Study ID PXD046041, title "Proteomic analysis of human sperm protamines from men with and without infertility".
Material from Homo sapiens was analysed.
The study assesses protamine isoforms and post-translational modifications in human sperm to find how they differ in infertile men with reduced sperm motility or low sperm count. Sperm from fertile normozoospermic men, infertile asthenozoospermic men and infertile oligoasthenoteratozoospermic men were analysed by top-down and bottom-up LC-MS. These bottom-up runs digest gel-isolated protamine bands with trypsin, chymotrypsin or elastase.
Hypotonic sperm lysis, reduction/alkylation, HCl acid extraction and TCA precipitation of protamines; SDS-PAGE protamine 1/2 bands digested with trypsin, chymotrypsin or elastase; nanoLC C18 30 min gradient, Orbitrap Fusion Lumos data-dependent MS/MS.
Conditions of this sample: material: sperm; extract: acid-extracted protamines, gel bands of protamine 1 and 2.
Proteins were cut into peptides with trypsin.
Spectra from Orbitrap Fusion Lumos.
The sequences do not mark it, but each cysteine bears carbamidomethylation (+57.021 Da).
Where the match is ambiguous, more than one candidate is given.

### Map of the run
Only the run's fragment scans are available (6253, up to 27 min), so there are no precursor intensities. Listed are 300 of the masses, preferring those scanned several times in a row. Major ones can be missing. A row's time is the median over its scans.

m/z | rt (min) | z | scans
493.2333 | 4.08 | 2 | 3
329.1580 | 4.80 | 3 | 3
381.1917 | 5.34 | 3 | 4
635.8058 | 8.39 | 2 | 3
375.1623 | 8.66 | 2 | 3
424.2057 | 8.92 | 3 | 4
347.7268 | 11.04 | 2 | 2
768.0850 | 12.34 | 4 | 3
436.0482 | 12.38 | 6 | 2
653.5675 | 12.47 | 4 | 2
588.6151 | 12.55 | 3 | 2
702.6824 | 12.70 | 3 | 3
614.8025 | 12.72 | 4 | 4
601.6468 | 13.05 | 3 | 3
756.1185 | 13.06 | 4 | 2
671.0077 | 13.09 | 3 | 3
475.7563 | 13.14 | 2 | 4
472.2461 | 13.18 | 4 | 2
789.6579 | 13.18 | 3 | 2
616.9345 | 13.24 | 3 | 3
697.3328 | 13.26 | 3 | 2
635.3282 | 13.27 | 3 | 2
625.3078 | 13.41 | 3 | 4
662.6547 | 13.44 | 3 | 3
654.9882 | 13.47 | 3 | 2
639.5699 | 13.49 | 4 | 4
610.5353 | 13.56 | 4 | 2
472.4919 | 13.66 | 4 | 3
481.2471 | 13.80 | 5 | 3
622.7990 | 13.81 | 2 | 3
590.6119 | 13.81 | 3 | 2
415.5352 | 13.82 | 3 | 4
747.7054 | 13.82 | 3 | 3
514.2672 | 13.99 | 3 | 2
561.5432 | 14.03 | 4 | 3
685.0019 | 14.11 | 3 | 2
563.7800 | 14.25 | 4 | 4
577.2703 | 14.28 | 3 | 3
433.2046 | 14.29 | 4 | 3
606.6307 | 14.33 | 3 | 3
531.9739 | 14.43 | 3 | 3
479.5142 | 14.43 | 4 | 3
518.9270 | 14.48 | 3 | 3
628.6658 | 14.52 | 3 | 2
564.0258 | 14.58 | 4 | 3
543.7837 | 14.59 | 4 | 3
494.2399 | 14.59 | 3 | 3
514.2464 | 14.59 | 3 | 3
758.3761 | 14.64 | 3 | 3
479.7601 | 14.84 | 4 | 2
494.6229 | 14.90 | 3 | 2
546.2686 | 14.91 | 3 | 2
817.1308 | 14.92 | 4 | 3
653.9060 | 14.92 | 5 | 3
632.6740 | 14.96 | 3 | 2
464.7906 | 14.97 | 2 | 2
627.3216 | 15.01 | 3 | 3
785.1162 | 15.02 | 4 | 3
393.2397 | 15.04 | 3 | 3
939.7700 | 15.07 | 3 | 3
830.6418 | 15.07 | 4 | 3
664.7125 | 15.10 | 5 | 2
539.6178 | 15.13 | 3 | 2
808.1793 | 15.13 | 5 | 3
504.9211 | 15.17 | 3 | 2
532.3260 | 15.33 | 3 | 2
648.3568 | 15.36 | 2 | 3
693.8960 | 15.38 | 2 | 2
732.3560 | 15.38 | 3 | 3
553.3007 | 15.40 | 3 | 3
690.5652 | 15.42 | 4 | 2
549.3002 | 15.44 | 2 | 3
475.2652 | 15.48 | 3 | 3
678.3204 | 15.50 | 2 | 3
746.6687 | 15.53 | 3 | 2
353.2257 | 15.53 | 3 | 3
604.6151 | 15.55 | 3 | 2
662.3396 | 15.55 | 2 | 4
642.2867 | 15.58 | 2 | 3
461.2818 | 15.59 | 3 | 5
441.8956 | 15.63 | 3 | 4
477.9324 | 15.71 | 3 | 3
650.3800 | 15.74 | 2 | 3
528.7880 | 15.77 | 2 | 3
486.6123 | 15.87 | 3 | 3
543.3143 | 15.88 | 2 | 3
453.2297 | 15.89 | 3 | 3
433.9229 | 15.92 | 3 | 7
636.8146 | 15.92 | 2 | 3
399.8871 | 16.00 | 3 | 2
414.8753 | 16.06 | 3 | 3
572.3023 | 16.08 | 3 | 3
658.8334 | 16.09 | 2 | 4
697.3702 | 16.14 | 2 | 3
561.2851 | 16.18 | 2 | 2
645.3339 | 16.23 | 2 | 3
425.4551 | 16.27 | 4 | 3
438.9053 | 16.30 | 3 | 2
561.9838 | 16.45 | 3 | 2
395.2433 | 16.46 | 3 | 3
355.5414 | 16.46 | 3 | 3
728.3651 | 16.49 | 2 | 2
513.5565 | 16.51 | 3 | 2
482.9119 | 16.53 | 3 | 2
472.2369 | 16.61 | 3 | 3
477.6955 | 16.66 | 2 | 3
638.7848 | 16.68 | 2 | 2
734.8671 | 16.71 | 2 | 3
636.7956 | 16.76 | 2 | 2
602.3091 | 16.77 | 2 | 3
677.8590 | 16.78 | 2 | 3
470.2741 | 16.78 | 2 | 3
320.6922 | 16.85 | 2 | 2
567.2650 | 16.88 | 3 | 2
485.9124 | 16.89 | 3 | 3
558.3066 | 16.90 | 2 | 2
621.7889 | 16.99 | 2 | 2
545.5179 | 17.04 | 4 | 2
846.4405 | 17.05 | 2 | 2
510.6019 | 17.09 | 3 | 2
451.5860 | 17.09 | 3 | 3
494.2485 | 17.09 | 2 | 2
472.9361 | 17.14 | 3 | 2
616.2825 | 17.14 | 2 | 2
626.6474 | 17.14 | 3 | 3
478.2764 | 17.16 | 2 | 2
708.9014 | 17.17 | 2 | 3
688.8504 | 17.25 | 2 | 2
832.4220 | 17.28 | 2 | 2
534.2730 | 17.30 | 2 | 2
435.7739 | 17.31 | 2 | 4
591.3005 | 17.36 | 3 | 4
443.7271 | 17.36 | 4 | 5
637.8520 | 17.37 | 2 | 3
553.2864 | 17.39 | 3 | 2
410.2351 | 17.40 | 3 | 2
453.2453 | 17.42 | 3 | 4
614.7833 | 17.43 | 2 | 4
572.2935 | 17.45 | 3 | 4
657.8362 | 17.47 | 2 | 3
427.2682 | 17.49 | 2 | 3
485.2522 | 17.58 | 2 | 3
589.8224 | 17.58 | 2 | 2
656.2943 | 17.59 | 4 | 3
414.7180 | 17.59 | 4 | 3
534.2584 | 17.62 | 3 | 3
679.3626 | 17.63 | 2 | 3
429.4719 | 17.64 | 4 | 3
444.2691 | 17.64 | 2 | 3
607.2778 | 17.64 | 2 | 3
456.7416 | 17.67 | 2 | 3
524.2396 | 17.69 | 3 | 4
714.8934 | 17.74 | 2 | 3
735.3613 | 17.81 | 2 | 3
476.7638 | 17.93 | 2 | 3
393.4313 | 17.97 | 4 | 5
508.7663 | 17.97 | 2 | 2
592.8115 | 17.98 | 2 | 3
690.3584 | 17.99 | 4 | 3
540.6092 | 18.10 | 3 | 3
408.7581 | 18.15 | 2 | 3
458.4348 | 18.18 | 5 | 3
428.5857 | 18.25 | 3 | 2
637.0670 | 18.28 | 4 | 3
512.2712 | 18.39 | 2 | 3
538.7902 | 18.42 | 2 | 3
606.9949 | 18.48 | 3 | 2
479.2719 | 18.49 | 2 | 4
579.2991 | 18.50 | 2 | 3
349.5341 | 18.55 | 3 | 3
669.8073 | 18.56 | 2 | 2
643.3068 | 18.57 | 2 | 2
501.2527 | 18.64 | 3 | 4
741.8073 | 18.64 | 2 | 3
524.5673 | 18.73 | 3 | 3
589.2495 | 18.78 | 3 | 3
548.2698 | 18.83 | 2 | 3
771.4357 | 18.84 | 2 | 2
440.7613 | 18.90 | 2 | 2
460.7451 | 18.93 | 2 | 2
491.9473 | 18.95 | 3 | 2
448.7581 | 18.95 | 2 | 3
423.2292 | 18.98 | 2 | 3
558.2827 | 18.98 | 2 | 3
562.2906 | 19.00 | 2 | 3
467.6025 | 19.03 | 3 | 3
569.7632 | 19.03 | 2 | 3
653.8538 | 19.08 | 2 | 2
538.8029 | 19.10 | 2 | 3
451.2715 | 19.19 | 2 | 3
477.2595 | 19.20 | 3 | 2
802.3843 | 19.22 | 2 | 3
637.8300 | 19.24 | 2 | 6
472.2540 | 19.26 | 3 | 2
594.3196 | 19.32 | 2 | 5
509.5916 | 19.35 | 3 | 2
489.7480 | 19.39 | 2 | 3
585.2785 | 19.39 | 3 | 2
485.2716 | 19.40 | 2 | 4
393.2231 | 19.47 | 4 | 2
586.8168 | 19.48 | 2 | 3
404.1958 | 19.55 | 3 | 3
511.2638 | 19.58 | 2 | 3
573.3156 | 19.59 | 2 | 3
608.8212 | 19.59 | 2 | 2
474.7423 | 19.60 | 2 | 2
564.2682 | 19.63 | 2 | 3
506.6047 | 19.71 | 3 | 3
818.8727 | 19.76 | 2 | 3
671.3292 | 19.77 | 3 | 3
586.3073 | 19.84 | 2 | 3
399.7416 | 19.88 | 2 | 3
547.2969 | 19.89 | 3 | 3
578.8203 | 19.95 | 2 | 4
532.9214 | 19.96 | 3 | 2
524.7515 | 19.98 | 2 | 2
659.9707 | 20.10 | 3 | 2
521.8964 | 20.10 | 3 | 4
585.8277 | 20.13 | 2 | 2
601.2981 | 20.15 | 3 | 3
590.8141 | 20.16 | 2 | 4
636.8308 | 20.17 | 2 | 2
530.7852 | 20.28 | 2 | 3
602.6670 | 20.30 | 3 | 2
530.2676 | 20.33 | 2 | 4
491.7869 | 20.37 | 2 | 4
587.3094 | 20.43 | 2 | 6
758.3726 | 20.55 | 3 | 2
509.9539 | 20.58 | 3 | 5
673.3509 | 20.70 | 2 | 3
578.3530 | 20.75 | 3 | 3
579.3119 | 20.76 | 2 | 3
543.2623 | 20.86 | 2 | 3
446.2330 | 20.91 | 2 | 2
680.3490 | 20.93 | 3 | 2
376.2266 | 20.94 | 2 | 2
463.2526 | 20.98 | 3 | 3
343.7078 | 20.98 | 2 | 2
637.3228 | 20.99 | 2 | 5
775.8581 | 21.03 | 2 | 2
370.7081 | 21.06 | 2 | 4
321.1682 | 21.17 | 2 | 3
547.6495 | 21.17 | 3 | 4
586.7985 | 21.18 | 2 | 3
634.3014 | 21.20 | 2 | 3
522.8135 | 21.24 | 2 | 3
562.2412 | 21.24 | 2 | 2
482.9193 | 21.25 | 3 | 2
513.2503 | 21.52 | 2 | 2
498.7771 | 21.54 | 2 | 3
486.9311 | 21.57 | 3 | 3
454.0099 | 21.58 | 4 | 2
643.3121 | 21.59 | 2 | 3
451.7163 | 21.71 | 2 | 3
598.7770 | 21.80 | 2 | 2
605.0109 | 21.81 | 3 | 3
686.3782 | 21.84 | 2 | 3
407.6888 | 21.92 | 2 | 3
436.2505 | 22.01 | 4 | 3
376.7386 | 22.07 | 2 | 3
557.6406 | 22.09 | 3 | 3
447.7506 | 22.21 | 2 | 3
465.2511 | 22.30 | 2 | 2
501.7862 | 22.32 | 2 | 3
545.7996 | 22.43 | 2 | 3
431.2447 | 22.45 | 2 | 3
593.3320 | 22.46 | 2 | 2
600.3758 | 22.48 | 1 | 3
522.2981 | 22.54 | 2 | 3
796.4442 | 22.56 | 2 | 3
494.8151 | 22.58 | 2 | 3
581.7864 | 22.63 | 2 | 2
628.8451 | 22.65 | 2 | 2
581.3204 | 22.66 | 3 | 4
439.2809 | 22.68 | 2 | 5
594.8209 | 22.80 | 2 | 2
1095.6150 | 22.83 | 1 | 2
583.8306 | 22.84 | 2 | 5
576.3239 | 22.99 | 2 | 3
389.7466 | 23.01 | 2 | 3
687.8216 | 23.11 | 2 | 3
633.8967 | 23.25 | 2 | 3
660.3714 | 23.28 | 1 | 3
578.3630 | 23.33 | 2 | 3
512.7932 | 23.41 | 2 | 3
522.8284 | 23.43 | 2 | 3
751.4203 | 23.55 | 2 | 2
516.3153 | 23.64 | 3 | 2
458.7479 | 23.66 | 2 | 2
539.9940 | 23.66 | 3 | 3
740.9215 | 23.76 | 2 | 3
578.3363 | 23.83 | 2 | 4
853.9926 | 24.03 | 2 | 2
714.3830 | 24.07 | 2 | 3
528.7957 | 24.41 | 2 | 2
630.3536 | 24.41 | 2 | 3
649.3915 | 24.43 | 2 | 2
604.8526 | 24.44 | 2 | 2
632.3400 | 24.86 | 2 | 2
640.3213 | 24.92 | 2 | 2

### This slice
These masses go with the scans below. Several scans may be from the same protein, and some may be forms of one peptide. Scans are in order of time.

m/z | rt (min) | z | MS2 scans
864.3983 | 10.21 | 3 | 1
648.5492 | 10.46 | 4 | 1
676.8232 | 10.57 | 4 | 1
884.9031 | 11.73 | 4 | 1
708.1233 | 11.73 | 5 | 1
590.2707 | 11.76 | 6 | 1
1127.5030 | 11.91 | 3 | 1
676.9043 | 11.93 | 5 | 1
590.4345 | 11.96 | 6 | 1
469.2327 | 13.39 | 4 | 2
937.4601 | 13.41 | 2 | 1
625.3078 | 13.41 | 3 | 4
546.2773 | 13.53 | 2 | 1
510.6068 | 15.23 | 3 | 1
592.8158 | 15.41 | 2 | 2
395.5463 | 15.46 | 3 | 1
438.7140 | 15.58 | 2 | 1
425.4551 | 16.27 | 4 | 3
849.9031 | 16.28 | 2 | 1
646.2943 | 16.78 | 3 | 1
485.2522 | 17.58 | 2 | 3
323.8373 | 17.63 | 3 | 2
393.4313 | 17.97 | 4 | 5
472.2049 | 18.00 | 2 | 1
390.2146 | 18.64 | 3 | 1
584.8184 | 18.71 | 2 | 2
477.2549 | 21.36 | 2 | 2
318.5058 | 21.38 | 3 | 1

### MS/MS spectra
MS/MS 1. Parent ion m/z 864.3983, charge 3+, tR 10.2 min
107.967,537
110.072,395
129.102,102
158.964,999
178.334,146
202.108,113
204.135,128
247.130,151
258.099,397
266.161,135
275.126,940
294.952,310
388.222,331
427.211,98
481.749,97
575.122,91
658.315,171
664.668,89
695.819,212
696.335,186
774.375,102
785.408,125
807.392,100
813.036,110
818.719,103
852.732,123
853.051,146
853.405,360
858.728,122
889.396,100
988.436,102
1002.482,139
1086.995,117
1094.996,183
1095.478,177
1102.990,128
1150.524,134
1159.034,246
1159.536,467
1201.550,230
What each peak is: 204.135 y2, 388.222 y4, 774.375 y8, 889.396 y9, 1201.550 y12, 1094.996 y22++, 1159.034 y23++, 818.719 y24+++, 275.126 b2, 853.405 b8, 427.211 b8++, 695.819 b13++, 129.102 y1-H2O, 1150.524 y23-NH3++, 247.130 a2, 858.728 precursor-NH3+++, 266.161 internal HK, 110.072 Imm-H, 1159.536 y23++ iso1
ID: HHKGGQAHHGTQNPSQDQGNSPSGK
Conf.: fairly high, 90%

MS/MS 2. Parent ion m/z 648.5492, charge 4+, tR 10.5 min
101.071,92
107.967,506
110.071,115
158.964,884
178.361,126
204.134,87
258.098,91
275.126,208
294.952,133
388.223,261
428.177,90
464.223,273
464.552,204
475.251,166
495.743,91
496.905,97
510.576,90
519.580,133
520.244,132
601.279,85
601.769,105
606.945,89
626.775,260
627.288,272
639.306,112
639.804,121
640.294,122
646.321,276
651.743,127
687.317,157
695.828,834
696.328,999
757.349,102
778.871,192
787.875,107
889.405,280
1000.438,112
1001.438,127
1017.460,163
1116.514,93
The same neutral mass as scan 1, in a different charge state and at about the same time. Recurring here: that scan's b2, b13++, y2, y4 and y9.
What each peak is: 204.134 y2, 388.223 y4, 475.251 y5, 646.321 y7, 889.405 y9, 1017.460 y10, 601.279 y12++, 275.126 b2, 495.743 b9++, 695.828 b13++, 464.223 b13+++, 787.875 b15++, 757.349 y8-NH3, 1000.438 y10-NH3, 687.317 b13-NH3++, 778.871 b15-H2O++, 428.177 internal PSQD, 101.071 Imm-Q, 110.071 Imm-H, 696.328 b13++ iso1, 1001.438 y10-NH3 iso1
ID: HHKGGQAHHGTQNPSQDQGNSPSGK
Conf.: fairly high, 90%

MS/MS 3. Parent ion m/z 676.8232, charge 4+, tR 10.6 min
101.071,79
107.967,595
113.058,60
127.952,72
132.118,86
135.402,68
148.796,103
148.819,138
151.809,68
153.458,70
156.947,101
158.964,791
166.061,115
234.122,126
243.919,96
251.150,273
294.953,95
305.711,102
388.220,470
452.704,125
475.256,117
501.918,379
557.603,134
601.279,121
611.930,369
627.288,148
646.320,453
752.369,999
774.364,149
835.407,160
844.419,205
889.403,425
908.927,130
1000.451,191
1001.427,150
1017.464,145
Compared with scan 1, this peptide measures about 113.09 Da heavier. Shared peaks include scan 1's y4 and y9. Moved by the same mass, divided by the ion's charge: scan 1's b13++ to 752.369 (b14++ here).
What each peak is: 388.220 y4, 475.256 y5, 646.320 y7, 889.403 y9, 1017.464 y10, 601.279 y12++, 251.150 b2, 752.369 b14++, 501.918 b14+++, 844.419 b16++, 1000.451 y10-NH3, 835.407 b16-H2O++, 101.071 Imm-Q
ID: IHHKGGQAHHGTQNPSQDQGNSPSGK
Conf.: fairly high, 90%

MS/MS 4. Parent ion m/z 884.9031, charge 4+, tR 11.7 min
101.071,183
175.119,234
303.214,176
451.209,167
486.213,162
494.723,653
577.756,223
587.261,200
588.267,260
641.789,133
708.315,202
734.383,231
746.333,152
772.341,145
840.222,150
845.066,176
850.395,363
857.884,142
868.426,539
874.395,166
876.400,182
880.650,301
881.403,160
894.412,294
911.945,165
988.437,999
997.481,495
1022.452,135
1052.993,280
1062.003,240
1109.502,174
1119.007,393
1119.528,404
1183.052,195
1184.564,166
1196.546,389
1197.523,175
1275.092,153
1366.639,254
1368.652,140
What each peak is: 175.119 y1, 303.214 y2, 734.383 y6, 894.412 y7, 1109.502 y9, 1196.546 y10, 1366.639 y12, 868.426 y16++, 911.945 y17++, 997.481 y19++, 1119.007 y21++, 1183.052 y22++, 1275.092 y24++, 850.395 y24+++, 451.209 b5, 588.267 b6, 746.333 b8, 874.395 b9, 988.437 b10, 494.723 b10++, 708.315 b14++, 772.341 b15++, 857.884 b17++, 876.400 y7-H2O, 1052.993 y20-NH3++, 486.213 b10-NH3++, 577.756 b12-H2O++, 641.789 b13-H2O++, 880.650 precursor-NH3++++, 101.071 Imm-Q
ID: GGQAHHGTQNPSQDQGNSPSGKGLSSQCSNTEKR
Conf.: high, 99%

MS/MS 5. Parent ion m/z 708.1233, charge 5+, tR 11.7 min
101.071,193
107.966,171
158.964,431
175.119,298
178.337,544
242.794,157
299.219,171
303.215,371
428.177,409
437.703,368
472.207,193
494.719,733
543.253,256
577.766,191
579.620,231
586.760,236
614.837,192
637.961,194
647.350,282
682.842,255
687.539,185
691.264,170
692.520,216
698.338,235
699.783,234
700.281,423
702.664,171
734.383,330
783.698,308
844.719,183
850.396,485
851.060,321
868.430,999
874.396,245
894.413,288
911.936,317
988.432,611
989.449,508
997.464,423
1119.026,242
Same neutral mass as scan 4, at another charge and at about the same time. Shared peaks include that scan's y2, y6, y7, y16++, y17++, y19++, y21++ and y24+++.
What each peak is: 175.119 y1, 303.215 y2, 647.350 y5, 734.383 y6, 894.413 y7, 868.430 y16++, 911.936 y17++, 997.464 y19++, 1119.026 y21++, 850.396 y24+++, 874.396 b9, 437.703 b9++, 988.432 b10, 494.719 b10++, 543.253 b11++, 586.760 b12++, 577.766 b12-H2O++, 699.783 b14-NH3++, 428.177 internal PSQD, 101.071 Imm-Q
ID: GGQAHHGTQNPSQDQGNSPSGKGLSSQCSNTEKR
Conf.: fairly high, 90%

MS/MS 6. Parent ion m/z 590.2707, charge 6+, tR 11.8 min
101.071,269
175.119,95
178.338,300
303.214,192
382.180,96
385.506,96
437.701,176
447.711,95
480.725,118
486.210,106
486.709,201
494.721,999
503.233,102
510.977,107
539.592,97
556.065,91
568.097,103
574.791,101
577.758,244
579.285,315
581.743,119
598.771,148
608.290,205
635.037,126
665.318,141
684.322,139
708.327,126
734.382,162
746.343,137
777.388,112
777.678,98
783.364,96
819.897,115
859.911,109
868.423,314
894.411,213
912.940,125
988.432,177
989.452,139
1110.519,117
Same neutral mass as scan 5, at another charge and at about the same time. Recurring here: scan 5's b9++, b10, b10++, y1, y2, y6, y7 and y16++.
What each peak is: 175.119 y1, 303.214 y2, 734.382 y6, 894.411 y7, 447.711 y7++, 598.771 y10++, 819.897 y15++, 868.423 y16++, 579.285 y16+++, 608.290 y17+++, 665.318 y19+++, 437.701 b9++, 988.432 b10, 494.721 b10++, 859.911 y16-NH3++, 486.210 b10-NH3++, 577.758 b12-H2O++, 101.071 Imm-Q
ID: GGQAHHGTQNPSQDQGNSPSGKGLSSQCSNTEKR
Conf.: fairly high, 90%

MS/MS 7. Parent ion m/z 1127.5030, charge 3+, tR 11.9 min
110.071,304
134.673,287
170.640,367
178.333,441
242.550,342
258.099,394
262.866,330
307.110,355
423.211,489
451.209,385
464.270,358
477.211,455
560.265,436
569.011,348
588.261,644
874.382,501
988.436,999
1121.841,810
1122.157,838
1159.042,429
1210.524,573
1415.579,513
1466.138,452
Compared with scan 4, this peptide measures about 156.10 Da lighter. Shared peaks include scan 4's b5, b6, b9 and b10. Shifted by that mass: scan 4's y12 to 1210.524 (y11 here).
What each peak is: 477.211 y8++, 1210.524 y11, 451.209 b5, 588.261 b6, 874.382 b9, 988.436 b10, 1415.579 b14, 560.265 y5-H2O, 423.211 a5, 1121.841 precursor-NH3+++, 110.071 Imm-H
ID: GGQAHHGTQNPSQDQGNSPSGKGLSSQCSNTEK
Conf.: low, 60%

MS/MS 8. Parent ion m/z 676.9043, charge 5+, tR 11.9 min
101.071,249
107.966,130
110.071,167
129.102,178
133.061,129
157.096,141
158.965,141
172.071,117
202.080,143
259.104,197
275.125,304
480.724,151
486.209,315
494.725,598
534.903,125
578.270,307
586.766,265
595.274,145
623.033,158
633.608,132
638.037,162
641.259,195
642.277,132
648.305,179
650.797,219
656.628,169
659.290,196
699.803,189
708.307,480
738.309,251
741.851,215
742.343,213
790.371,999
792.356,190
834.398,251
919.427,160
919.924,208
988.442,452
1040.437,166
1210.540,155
Compared with scan 5, this peptide measures about 156.09 Da lighter. The peaks in common include that scan's b10, b10++ and b12++. Shifted by that mass, divided by the ion's charge: that scan's y7 to 738.309 (y6 here), y16++ to 790.371 (y15++ here), y19++ to 919.427 (y18++ here).
What each peak is: 578.270 y5, 738.309 y6, 1040.437 y9, 1210.540 y11, 741.851 y14++, 790.371 y15++, 919.427 y18++, 988.442 b10, 494.725 b10++, 586.766 b12++, 650.797 b13++, 708.307 b14++, 633.608 b19+++, 129.102 y1-H2O, 486.209 b10-NH3++, 642.277 b13-NH3++, 699.803 b14-NH3++, 172.071 internal GN, 259.104 internal GNS, 275.125 internal HH, 101.071 Imm-Q, 110.071 Imm-H, 919.924 y18++ iso1
ID: GGQAHHGTQNPSQDQGNSPSGKGLSSQCSNTEK
Conf.: fairly high, 90%

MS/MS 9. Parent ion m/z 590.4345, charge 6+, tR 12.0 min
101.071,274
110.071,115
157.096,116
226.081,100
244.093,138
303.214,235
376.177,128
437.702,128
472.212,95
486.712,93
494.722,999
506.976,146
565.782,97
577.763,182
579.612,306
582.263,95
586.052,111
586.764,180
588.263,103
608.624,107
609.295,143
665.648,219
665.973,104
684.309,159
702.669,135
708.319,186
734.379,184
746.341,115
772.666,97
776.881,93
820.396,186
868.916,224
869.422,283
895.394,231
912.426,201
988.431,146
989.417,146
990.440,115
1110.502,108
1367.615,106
Against scan 4, this peptide measures about 0.98 Da heavier. Recurring here: that scan's b6, b8, b10, b10++, b14++ and y2. Moved by the same mass, divided by the ion's charge: that scan's y7 to 895.394, y9 to 1110.502, y12 to 1367.615, y16++ to 868.916, y17++ to 912.426.
What each peak is: 303.214 y2, 895.394 y7, 1110.502 y9, 1367.615 y12, 684.309 y12++, 776.881 y14++, 820.396 y15++, 868.916 y16++, 579.612 y16+++, 912.426 y17++, 608.624 y17+++, 665.648 y19+++, 588.263 b6, 746.341 b8, 437.702 b9++, 988.431 b10, 494.722 b10++, 586.764 b12++, 708.319 b14++, 226.081 b3-NH3, 577.763 b12-H2O++, 244.093 internal QD, 101.071 Imm-Q, 110.071 Imm-H, 869.422 y16++ iso1
ID: GGQAHHGTQNPSQDQGNSPSGKGLSSQCSN(deam)TEKR
Conf.: low, 55%
Not ruled out: GGQAHHGTQNPSQDQGNSPSGKGLSSQ(deam)CSNTEKR (very low, 25%)
The peaks do not settle the modification site.

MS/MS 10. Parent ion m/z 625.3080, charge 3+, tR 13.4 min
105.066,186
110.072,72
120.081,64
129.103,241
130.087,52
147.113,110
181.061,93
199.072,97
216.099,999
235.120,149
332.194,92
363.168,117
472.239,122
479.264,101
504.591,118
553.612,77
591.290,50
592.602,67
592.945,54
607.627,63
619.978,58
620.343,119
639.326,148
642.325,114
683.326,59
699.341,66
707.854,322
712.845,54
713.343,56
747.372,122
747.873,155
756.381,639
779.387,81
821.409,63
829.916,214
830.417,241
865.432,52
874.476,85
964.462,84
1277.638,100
What each peak is: 147.113 y1, 332.194 y3, 479.264 y4, 642.325 y5, 779.387 y6, 964.462 y8, 1277.638 y11, 639.326 y11++, 707.854 y12++, 756.381 y13++, 504.591 y13+++, 829.916 y14++, 553.612 y14+++, 216.099 b2, 363.168 b3, 129.103 y1-H2O, 130.087 y1-NH3, 699.341 y12-NH3++, 747.873 y13-NH3++, 821.409 y14-NH3++, 199.072 b2-NH3, 235.120 internal PH, 110.072 Imm-H, 120.081 Imm-F, 830.417 y14++ iso1
ID: SQFPHGQKGQHYFGQK
Conf.: high, 99%

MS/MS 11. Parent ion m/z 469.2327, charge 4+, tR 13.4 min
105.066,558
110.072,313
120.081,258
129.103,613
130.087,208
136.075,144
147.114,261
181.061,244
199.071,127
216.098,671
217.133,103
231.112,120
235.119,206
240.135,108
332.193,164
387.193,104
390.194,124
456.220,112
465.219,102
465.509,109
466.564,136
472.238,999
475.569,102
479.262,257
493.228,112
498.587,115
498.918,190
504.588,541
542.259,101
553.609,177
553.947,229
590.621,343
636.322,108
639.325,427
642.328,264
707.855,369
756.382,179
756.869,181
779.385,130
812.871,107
The same neutral mass as scan 10, at another charge and at about the same time. Shared peaks include scan 10's y4, y5, y6, y11++, y12++, y13++, y13+++ and y14+++.
What each peak is: 147.114 y1, 332.193 y3, 479.262 y4, 240.135 y4++, 642.328 y5, 779.385 y6, 390.194 y6++, 639.325 y11++, 707.855 y12++, 472.238 y12+++, 756.382 y13++, 504.588 y13+++, 553.609 y14+++, 216.098 b2, 129.103 y1-H2O, 130.087 y1-NH3, 199.071 b2-NH3, 235.119 internal PH, 110.072 Imm-H, 120.081 Imm-F, 136.075 Imm-Y, 553.947 y14+++ iso1
ID: SQFPHGQKGQHYFGQK
Conf.: high, 99%

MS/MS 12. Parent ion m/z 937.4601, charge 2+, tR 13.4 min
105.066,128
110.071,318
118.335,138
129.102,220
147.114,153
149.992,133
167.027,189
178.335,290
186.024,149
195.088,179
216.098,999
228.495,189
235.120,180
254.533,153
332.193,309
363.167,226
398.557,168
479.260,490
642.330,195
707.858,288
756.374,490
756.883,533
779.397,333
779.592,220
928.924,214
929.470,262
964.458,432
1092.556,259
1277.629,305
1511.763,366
The same neutral mass as scan 10, at another charge and at about the same time. Recurring here: scan 10's y3, y4, y5, y6, y8, y11, y12++ and y13++.
What each peak is: 147.114 y1, 332.193 y3, 479.260 y4, 642.330 y5, 779.397 y6, 964.458 y8, 1092.556 y9, 1277.629 y11, 707.858 y12++, 1511.763 y13, 756.374 y13++, 216.098 b2, 363.167 b3, 129.102 y1-H2O, 195.088 internal HG, 235.120 internal PH, 110.071 Imm-H, 756.883 y13++ iso1
ID: SQFPHGQKGQHYFGQK
Conf.: high, 99%

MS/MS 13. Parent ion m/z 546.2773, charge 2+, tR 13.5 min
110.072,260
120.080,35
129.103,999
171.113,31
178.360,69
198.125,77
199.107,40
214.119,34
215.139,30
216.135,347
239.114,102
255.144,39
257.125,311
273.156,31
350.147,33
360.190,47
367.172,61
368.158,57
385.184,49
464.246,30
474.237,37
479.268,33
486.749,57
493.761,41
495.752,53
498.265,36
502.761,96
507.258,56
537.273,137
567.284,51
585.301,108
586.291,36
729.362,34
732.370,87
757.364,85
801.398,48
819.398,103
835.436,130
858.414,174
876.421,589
What each peak is: 257.125 y2, 385.184 y3, 498.265 y4, 585.301 y5, 732.370 y6, 819.398 y7, 876.421 y8, 502.761 y9++, 216.135 b2, 273.156 b3, 360.190 b4, 507.258 b5, 835.436 b8, 486.749 b9++, 239.114 y2-H2O, 367.172 y3-H2O, 368.158 y3-NH3, 567.284 y5-H2O, 801.398 y7-H2O, 858.414 y8-H2O, 493.761 y9-H2O++, 198.125 b2-H2O, 199.107 b2-NH3, 255.144 b3-H2O, 537.273 precursor-H2O++, 110.072 Imm-H, 120.080 Imm-F
ID: SKGSFSIQHT
Conf.: high, 99%

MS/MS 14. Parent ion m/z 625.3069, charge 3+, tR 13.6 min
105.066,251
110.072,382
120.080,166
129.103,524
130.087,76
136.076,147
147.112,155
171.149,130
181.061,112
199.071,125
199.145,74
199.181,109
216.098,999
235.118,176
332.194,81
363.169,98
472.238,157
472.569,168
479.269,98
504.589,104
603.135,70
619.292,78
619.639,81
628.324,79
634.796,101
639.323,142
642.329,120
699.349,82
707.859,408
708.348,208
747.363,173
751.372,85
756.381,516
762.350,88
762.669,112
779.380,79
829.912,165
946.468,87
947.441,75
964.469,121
Same neutral mass as scan 11, at another charge and at about the same time. The peaks in common include scan 11's y3, y4, y5, y6, y11++, y12++, y13++ and y13+++.
What each peak is: 147.112 y1, 332.194 y3, 479.269 y4, 642.329 y5, 779.380 y6, 964.469 y8, 639.323 y11++, 707.859 y12++, 756.381 y13++, 504.589 y13+++, 829.912 y14++, 216.098 b2, 363.169 b3, 129.103 y1-H2O, 130.087 y1-NH3, 762.350 y6-NH3, 947.441 y8-NH3, 699.349 y12-NH3++, 199.071 b2-NH3, 619.292 precursor-H2O+++, 619.639 precursor-NH3+++, 235.118 internal PH, 110.072 Imm-H, 120.080 Imm-F, 136.076 Imm-Y
ID: SQFPHGQKGQHYFGQK
Conf.: high, 99%

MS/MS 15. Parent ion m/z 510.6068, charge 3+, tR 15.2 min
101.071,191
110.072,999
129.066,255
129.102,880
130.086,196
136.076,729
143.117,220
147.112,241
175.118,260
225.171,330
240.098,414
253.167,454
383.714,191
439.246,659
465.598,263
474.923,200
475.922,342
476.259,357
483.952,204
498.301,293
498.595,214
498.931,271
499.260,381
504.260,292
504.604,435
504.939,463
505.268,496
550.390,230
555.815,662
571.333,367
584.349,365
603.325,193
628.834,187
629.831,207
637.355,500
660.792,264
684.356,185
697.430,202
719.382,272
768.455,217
What each peak is: 147.112 y1, 584.349 y5, 697.430 y6, 498.301 y9++, 555.815 y10++, 129.102 y1-H2O, 130.086 y1-NH3, 628.834 y11-NH3++, 240.098 b2-NH3, 101.071 a1, 504.604 precursor-H2O+++, 110.072 Imm-H, 136.076 Imm-Y, 504.939 precursor-H2O+++ iso1
ID: QQYDLNALHKATK
Conf.: high, 99%

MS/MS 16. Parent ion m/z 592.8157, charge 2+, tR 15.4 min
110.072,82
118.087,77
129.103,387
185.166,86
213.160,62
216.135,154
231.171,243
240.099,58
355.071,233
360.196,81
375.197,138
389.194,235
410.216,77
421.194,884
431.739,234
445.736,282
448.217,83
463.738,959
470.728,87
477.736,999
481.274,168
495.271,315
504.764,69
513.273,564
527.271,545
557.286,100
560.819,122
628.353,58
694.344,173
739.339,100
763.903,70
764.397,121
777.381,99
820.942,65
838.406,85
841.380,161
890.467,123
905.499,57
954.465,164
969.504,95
What each peak is: 231.171 y2, 628.353 y5, 969.504 y8, 216.135 b2, 410.216 b4, 557.286 b5, 694.344 b6, 841.380 b7, 421.194 b7++, 954.465 b8, 477.736 b8++, 527.271 b9++, 213.160 y2-H2O, 905.499 y8-CH4SO, 777.381 b7-CH4SO, 890.467 b8-CH4SO, 560.819 precursor-CH4SO++, 360.196 internal M(ox)IV, 110.072 Imm-H
ID: SKGHFHM(ox)IVI
Conf.: high, 99%

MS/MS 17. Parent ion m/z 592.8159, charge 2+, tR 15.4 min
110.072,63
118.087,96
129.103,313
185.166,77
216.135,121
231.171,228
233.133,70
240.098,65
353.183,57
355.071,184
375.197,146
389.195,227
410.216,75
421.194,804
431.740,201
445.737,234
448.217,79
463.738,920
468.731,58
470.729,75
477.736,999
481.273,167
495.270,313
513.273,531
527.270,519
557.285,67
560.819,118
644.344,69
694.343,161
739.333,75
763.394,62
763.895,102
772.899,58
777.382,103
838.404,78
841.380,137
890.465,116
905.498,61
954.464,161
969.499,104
The same precursor as scan 16 and at about the same time. Recurring here: scan 16's b6, b7, b7++, b8, b8++, b9++, y2 and y8.
What each peak is: 231.171 y2, 969.499 y8, 216.135 b2, 410.216 b4, 557.285 b5, 694.343 b6, 841.380 b7, 421.194 b7++, 954.464 b8, 477.736 b8++, 527.270 b9++, 905.498 y8-CH4SO, 777.382 b7-CH4SO, 890.465 b8-CH4SO, 468.731 b8-H2O++, 560.819 precursor-CH4SO++, 110.072 Imm-H
ID: SKGHFHM(ox)IVI
Conf.: high, 99%

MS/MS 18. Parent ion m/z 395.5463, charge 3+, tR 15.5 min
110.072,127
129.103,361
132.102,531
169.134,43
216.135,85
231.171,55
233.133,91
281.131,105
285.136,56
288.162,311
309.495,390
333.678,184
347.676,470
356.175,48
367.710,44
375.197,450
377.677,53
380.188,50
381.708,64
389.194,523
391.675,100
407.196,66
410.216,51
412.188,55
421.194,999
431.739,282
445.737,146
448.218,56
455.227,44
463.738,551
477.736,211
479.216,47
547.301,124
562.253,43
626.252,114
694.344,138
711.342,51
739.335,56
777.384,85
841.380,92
Same neutral mass as scan 17, at another charge and at about the same time. Shared peaks include that scan's b2, b4, b6, b7, b7++, b8++ and y2.
What each peak is: 132.102 y1, 231.171 y2, 216.135 b2, 410.216 b4, 694.344 b6, 347.676 b6++, 841.380 b7, 421.194 b7++, 477.736 b8++, 777.384 b7-CH4SO, 412.188 b7-H2O++, 479.216 internal GHFH, 110.072 Imm-H
ID: SKGHFHM(ox)IVI
Conf.: high, 99%

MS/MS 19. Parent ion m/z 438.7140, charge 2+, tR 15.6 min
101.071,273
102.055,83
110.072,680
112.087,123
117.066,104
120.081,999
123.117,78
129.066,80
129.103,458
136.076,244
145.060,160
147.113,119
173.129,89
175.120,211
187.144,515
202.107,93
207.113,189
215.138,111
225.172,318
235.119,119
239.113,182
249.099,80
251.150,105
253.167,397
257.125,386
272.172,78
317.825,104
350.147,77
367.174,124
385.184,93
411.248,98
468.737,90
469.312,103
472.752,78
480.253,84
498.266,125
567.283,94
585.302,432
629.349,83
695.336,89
Compared with scan 13, the neutral mass is about 215.13 Da lighter. The peaks in common include scan 13's y2, y3, y4 and y5. Moved by the same mass: that scan's b4 to 145.060 (b2 here).
What each peak is: 257.125 y2, 385.184 y3, 498.266 y4, 585.302 y5, 145.060 b2, 102.055 y1-H2O, 239.113 y2-H2O, 367.174 y3-H2O, 480.253 y4-H2O, 567.283 y5-H2O, 117.066 a2, 101.071 Imm-Q, 110.072 Imm-H, 120.081 Imm-F
ID: GSFSIQHT
Conf.: high, 99%

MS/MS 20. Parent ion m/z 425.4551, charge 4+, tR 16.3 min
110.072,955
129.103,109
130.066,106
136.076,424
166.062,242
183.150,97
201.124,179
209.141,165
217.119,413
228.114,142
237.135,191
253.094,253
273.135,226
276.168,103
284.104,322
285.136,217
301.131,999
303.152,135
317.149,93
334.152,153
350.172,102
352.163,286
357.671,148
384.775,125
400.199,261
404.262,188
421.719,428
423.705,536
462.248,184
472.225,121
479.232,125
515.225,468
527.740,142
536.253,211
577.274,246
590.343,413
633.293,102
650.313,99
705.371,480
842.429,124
What each peak is: 404.262 y3, 590.343 y4, 705.371 y5, 842.429 y6, 421.719 y6++, 479.232 y7++, 536.253 y8++, 650.313 y10++, 301.131 b2, 400.199 b3, 515.225 b4, 129.103 y1-H2O, 527.740 y8-NH3++, 273.135 a2, 209.141 internal HV-CO, 237.135 internal HV, 253.094 internal DH, 352.163 internal HVD, 110.072 Imm-H, 136.076 Imm-Y
ID: YHVDINDHDWTRK
Conf.: high, 99%

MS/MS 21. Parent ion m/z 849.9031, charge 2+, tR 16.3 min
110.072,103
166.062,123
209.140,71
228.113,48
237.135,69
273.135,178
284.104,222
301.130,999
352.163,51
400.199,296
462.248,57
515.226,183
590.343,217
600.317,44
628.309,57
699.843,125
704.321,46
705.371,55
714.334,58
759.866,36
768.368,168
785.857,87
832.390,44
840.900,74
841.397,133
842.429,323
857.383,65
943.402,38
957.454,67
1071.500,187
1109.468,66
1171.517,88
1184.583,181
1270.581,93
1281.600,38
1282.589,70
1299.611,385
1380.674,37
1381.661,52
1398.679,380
Same neutral mass as scan 20, at another charge and at about the same time. The peaks in common include scan 20's b2, b3, b4, y4, y5 and y6.
What each peak is: 590.343 y4, 705.371 y5, 842.429 y6, 957.454 y7, 1071.500 y8, 1184.583 y9, 1299.611 y10, 1398.679 y11, 699.843 y11++, 768.368 y12++, 301.130 b2, 400.199 b3, 515.226 b4, 628.309 b5, 857.383 b7, 1109.468 b9, 1281.600 y10-H2O, 1282.589 y10-NH3, 1380.674 y11-H2O, 1381.661 y11-NH3, 759.866 y12-NH3++, 273.135 a2, 600.317 a5, 840.900 precursor-H2O++, 841.397 precursor-NH3++, 209.140 internal HV-CO, 237.135 internal HV, 352.163 internal HVD, 110.072 Imm-H
ID: YHVDINDHDWTRK
Conf.: high, 99%

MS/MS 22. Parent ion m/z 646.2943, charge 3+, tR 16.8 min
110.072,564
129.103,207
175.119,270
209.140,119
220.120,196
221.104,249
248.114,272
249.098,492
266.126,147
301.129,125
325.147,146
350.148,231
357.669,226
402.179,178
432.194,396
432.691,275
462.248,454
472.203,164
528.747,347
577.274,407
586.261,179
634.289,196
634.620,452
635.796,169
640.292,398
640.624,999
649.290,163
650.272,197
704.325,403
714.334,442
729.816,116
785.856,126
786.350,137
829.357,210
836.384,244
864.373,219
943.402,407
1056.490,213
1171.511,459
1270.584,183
What each peak is: 175.119 y1, 462.248 y3, 577.274 y4, 714.334 y5, 357.669 y5++, 829.357 y6, 943.402 y7, 472.203 y7++, 1056.490 y8, 528.747 y8++, 1171.511 y9, 586.261 y9++, 1270.584 y10, 635.796 y10++, 704.325 y11++, 785.856 y12++, 836.384 y13++, 266.126 b2, 248.114 b2-H2O, 249.098 b2-NH3, 350.148 b3-NH3, 649.290 b5-H2O, 650.272 b5-NH3, 325.147 b5-H2O++, 864.373 b7-NH3, 432.194 b7-H2O++, 432.691 b7-NH3++, 640.292 precursor-H2O+++, 640.624 precursor-NH3+++, 301.129 internal YH, 402.179 internal HTY, 110.072 Imm-H
ID: QHTYHVDINDHDWTR
Conf.: high, 99%

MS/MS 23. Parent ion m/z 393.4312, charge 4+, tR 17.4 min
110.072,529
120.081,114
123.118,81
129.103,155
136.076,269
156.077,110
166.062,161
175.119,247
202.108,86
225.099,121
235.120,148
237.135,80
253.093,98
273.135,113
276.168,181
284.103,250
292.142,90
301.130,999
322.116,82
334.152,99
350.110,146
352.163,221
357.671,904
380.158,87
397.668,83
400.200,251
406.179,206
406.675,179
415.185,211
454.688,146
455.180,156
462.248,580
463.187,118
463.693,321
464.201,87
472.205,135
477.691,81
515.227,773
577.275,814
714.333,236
Against scan 20, this peptide measures about 128.10 Da lighter. Recurring here: scan 20's b2, b3 and b4. Shifted by that mass, divided by the ion's charge: scan 20's y3 to 276.168 (y2 here), y4 to 462.248 (y3 here), y5 to 577.275 (y4 here), y6 to 714.333 (y5 here), y6++ to 357.671 (y5++ here).
What each peak is: 175.119 y1, 276.168 y2, 462.248 y3, 577.275 y4, 714.333 y5, 357.671 y5++, 415.185 y6++, 472.205 y7++, 301.130 b2, 400.200 b3, 515.227 b4, 406.179 y6-H2O++, 406.675 y6-NH3++, 463.693 y7-NH3++, 273.135 a2, 225.099 internal DH-CO, 237.135 internal HV, 253.093 internal DH, 352.163 internal HVD, 110.072 Imm-H, 136.076 Imm-Y
ID: YHVDINDHDWTR
Conf.: high, 99%

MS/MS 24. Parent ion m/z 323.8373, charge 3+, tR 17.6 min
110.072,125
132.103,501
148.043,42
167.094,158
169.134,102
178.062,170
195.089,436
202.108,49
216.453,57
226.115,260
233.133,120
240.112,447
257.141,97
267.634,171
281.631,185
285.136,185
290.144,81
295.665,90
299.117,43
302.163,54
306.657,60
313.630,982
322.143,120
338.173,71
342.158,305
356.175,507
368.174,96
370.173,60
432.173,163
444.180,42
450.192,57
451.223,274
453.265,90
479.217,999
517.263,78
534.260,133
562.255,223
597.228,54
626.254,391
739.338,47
Compared with scan 16, the neutral mass is about 215.13 Da lighter. Shifted by that mass, divided by the ion's charge: scan 16's b4 to 195.089 (b2 here), b5 to 342.158 (b3 here), b6 to 479.217 (b4 here), b7 to 626.254 (b5 here), b7++ to 313.630 (b5++ here).
What each peak is: 132.103 y1, 195.089 b2, 342.158 b3, 479.217 b4, 240.112 b4++, 626.254 b5, 313.630 b5++, 739.338 b6, 370.173 b6++, 562.255 b5-CH4SO, 167.094 a2, 451.223 a4, 257.141 internal HF-CO, 285.136 internal HF, 432.173 internal FHM(ox), 110.072 Imm-H
ID: GHFHM(ox)IVI
Conf.: high, 99%

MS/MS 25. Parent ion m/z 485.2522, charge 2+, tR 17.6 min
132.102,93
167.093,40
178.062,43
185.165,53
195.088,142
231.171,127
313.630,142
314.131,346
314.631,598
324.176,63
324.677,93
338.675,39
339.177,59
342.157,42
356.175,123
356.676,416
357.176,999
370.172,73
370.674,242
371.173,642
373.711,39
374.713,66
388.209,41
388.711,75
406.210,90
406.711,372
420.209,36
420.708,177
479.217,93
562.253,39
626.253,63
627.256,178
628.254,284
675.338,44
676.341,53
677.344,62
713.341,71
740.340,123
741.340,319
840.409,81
Same neutral mass as scan 24, in a different charge state and at about the same time. The peaks in common include that scan's b2, b3, b4, b5, b5++, b6++ and y1.
What each peak is: 132.102 y1, 231.171 y2, 388.209 y6++, 195.088 b2, 342.157 b3, 479.217 b4, 626.253 b5, 313.630 b5++, 370.172 b6++, 562.253 b5-CH4SO, 675.338 b6-CH4SO, 167.093 a2
ID: GHFHM(ox)IVI
Conf.: fairly high, 90%

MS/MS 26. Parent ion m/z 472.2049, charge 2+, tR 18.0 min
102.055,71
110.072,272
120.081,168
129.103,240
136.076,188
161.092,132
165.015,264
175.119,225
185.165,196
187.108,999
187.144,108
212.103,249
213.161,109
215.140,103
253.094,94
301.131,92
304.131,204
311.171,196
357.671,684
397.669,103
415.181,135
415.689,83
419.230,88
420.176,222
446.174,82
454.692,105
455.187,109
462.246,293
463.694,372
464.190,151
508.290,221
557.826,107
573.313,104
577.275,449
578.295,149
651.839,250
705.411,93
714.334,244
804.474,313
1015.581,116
Compared with scan 23, the neutral mass is about 627.30 Da lighter. The peaks in common include scan 23's y1, y3, y4, y5, y5++ and y6++.
What each peak is: 175.119 y1, 462.246 y3, 577.275 y4, 714.334 y5, 357.671 y5++, 415.181 y6++, 463.694 precursor-NH3++, 110.072 Imm-H
ID: NDHDWTR
Conf.: high, 99%

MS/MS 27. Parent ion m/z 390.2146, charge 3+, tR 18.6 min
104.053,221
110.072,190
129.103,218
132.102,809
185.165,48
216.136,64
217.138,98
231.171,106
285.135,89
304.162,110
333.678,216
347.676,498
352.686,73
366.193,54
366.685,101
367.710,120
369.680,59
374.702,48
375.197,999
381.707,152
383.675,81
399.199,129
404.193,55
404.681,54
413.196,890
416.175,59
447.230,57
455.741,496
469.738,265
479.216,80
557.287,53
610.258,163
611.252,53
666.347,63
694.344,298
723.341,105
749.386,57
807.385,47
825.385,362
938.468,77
Relative to scan 16, this peptide measures about 15.99 Da lighter. The peaks in common include scan 16's b2, b5, b6 and y2. Shifted by that mass, divided by the ion's charge: scan 16's b7 to 825.385, b7++ to 413.196, b8 to 938.468, b8++ to 469.738.
What each peak is: 132.102 y1, 231.171 y2, 216.136 b2, 557.287 b5, 694.344 b6, 347.676 b6++, 825.385 b7, 413.196 b7++, 938.468 b8, 469.738 b8++, 404.193 b7-H2O++, 404.681 b7-NH3++, 666.347 a6, 285.135 internal HF, 416.175 internal FHM, 479.216 internal GHFH, 104.053 Imm-M, 110.072 Imm-H
ID: SKGHFHMIVI
Conf.: high, 99%

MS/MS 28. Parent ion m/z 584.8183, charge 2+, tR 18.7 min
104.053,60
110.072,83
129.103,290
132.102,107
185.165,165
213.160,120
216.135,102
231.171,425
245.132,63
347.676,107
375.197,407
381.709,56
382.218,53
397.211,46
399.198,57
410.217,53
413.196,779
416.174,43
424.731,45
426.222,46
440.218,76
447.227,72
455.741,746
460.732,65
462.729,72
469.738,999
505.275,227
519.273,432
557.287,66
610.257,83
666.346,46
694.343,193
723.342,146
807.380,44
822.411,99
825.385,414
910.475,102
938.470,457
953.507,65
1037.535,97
Same neutral mass as scan 27, at another charge and at about the same time. Shared peaks include scan 27's b6, b6++, b7, b7++, b8, b8++, y1 and y2.
What each peak is: 132.102 y1, 231.171 y2, 953.507 y8, 216.135 b2, 410.217 b4, 557.287 b5, 694.343 b6, 347.676 b6++, 825.385 b7, 413.196 b7++, 938.470 b8, 469.738 b8++, 1037.535 b9, 519.273 b9++, 213.160 y2-H2O, 807.380 b7-H2O, 460.732 b8-H2O++, 382.218 a4, 666.346 a6, 910.475 a8, 245.132 internal MI, 416.174 internal FHM, 104.053 Imm-M, 110.072 Imm-H
ID: SKGHFHMIVI
Conf.: high, 99%

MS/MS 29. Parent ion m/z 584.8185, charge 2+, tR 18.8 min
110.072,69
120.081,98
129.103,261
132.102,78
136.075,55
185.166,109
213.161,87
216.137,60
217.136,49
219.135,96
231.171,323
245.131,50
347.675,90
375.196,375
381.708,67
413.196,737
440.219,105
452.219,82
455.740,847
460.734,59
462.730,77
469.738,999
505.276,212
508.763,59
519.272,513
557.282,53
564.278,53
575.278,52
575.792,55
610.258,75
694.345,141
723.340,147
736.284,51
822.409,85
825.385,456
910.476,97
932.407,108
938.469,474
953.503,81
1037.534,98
The same precursor as scan 28 and at about the same time. Shared peaks include that scan's b7++, b8, b8++, b9, b9++, y1, y2 and y8.
What each peak is: 132.102 y1, 231.171 y2, 953.503 y8, 216.137 b2, 557.282 b5, 694.345 b6, 347.675 b6++, 825.385 b7, 413.196 b7++, 938.469 b8, 469.738 b8++, 1037.534 b9, 519.272 b9++, 213.161 y2-H2O, 460.734 b8-H2O++, 910.476 a8, 217.136 internal MI-CO, 245.131 internal MI, 110.072 Imm-H, 120.081 Imm-F
ID: SKGHFHMIVI
Conf.: high, 99%

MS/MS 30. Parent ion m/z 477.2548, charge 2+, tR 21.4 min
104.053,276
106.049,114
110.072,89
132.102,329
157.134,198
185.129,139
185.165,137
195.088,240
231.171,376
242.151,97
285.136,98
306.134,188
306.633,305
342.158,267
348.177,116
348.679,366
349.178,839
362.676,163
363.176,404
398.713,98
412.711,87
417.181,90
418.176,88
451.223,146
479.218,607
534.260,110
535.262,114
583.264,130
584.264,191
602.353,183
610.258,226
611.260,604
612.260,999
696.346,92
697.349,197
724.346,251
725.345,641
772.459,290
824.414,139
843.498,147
Relative to scan 25, this peptide measures about 15.99 Da lighter. The peaks in common include that scan's b2, b3, b4, y1 and y2. Moved by the same mass: that scan's b5 to 610.258.
What each peak is: 132.102 y1, 231.171 y2, 195.088 b2, 342.158 b3, 479.218 b4, 610.258 b5, 451.223 a4, 104.053 Imm-M, 110.072 Imm-H
ID: GHFHMIVI
Conf.: high, 99%

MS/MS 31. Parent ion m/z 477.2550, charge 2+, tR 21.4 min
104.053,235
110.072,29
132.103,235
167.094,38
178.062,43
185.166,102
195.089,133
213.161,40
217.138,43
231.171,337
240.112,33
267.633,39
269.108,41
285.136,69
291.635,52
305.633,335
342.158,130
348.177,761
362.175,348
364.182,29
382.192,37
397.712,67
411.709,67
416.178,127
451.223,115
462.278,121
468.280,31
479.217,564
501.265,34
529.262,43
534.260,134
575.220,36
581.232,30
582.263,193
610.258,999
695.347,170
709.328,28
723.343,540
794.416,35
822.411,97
The same precursor as scan 30 and at about the same time. Recurring here: that scan's b2, b3, b4, b5, y1 and y2.
What each peak is: 132.103 y1, 231.171 y2, 195.089 b2, 342.158 b3, 479.217 b4, 240.112 b4++, 610.258 b5, 305.633 b5++, 723.343 b6, 362.175 b6++, 822.411 b7, 411.709 b7++, 213.161 y2-H2O, 167.094 a2, 451.223 a4, 582.263 a5, 695.347 a6, 794.416 a7, 269.108 internal HM, 285.136 internal HF, 382.192 internal HMI, 416.178 internal FHM, 529.262 internal FHMI, 104.053 Imm-M, 110.072 Imm-H
ID: GHFHMIVI
Conf.: high, 99%

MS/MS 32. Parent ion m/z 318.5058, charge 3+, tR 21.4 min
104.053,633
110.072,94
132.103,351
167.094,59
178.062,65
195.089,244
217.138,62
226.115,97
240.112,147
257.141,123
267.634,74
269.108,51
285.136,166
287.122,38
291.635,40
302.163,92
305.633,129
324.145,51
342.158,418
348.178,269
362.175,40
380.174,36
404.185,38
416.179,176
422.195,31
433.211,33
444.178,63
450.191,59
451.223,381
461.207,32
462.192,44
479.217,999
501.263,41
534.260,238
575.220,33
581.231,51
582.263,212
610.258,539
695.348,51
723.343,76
The same neutral mass as scan 31, at another charge and at about the same time. The peaks in common include scan 31's b3, b4, b4++, b5, b5++, b6, b6++ and y1.
What each peak is: 132.103 y1, 195.089 b2, 342.158 b3, 479.217 b4, 240.112 b4++, 610.258 b5, 305.633 b5++, 723.343 b6, 362.175 b6++, 324.145 b3-H2O, 461.207 b4-H2O, 167.094 a2, 451.223 a4, 582.263 a5, 695.348 a6, 257.141 internal HF-CO, 269.108 internal HM, 285.136 internal HF, 416.179 internal FHM, 422.195 internal HFH, 104.053 Imm-M, 110.072 Imm-H
ID: GHFHMIVI
Conf.: high, 99%

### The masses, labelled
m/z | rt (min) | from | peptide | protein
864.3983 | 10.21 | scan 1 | HHKGGQAHHGTQNPSQDQGNSPSGK | SEMG2
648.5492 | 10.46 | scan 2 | HHKGGQAHHGTQNPSQDQGNSPSGK | SEMG2
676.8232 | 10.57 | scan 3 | IHHKGGQAHHGTQNPSQDQGNSPSGK | SEMG2
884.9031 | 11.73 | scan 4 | GGQAHHGTQNPSQDQGNSPSGKGLSSQCSNTEKR | SEMG2
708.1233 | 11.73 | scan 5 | GGQAHHGTQNPSQDQGNSPSGKGLSSQCSNTEKR | SEMG2
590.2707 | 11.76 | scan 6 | GGQAHHGTQNPSQDQGNSPSGKGLSSQCSNTEKR | SEMG2
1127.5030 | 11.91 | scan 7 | GGQAHHGTQNPSQDQGNSPSGKGLSSQCSNTEK (uncertain) | SEMG2, if the peptide is right
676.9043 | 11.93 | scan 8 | GGQAHHGTQNPSQDQGNSPSGKGLSSQCSNTEK | SEMG2
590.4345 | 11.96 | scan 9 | GGQAHHGTQNPSQDQGNSPSGKGLSSQCSN(deam)TEKR (uncertain) | SEMG2, if the peptide is right
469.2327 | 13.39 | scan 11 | SQFPHGQKGQHYFGQK | SEMG2
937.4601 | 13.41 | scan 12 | SQFPHGQKGQHYFGQK | SEMG2
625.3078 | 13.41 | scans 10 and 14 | SQFPHGQKGQHYFGQK | SEMG2
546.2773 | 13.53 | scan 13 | SKGSFSIQHT | SEMG2
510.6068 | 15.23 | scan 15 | QQYDLNALHKATK | SEMG2
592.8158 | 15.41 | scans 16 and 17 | SKGHFHM(ox)IVI | SEMG2
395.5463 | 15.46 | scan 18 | SKGHFHM(ox)IVI | SEMG2
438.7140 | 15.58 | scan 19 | GSFSIQHT | SEMG2
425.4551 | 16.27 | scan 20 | YHVDINDHDWTRK | SEMG2
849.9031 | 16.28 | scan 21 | YHVDINDHDWTRK | SEMG2
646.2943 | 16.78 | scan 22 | QHTYHVDINDHDWTR | SEMG2
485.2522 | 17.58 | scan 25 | GHFHM(ox)IVI | SEMG2
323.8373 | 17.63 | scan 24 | GHFHM(ox)IVI | SEMG2
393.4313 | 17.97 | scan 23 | YHVDINDHDWTR | SEMG2
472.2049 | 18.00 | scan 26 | NDHDWTR | SEMG2
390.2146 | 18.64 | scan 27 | SKGHFHMIVI | SEMG2
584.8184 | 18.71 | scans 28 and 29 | SKGHFHMIVI | SEMG2
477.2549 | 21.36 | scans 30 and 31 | GHFHMIVI | SEMG2
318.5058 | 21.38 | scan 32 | GHFHMIVI | SEMG2

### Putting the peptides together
- Scans 1, 2, 3, 4, 5, 6, 8, 10, 11, 12, 13, 14, 15, 16, 17, 18, 19, 20, 21, 22, 23, 24, 25, 26, 27, 28, 29, 30, 31 and 32: 14 peptides of Semenogelin-2 (SEMG2, Q02383). These scans cover residues 37-52, 59-81, 83-95 and 119-165 of its 582 residues. Scans 7 and 9 may belong here too.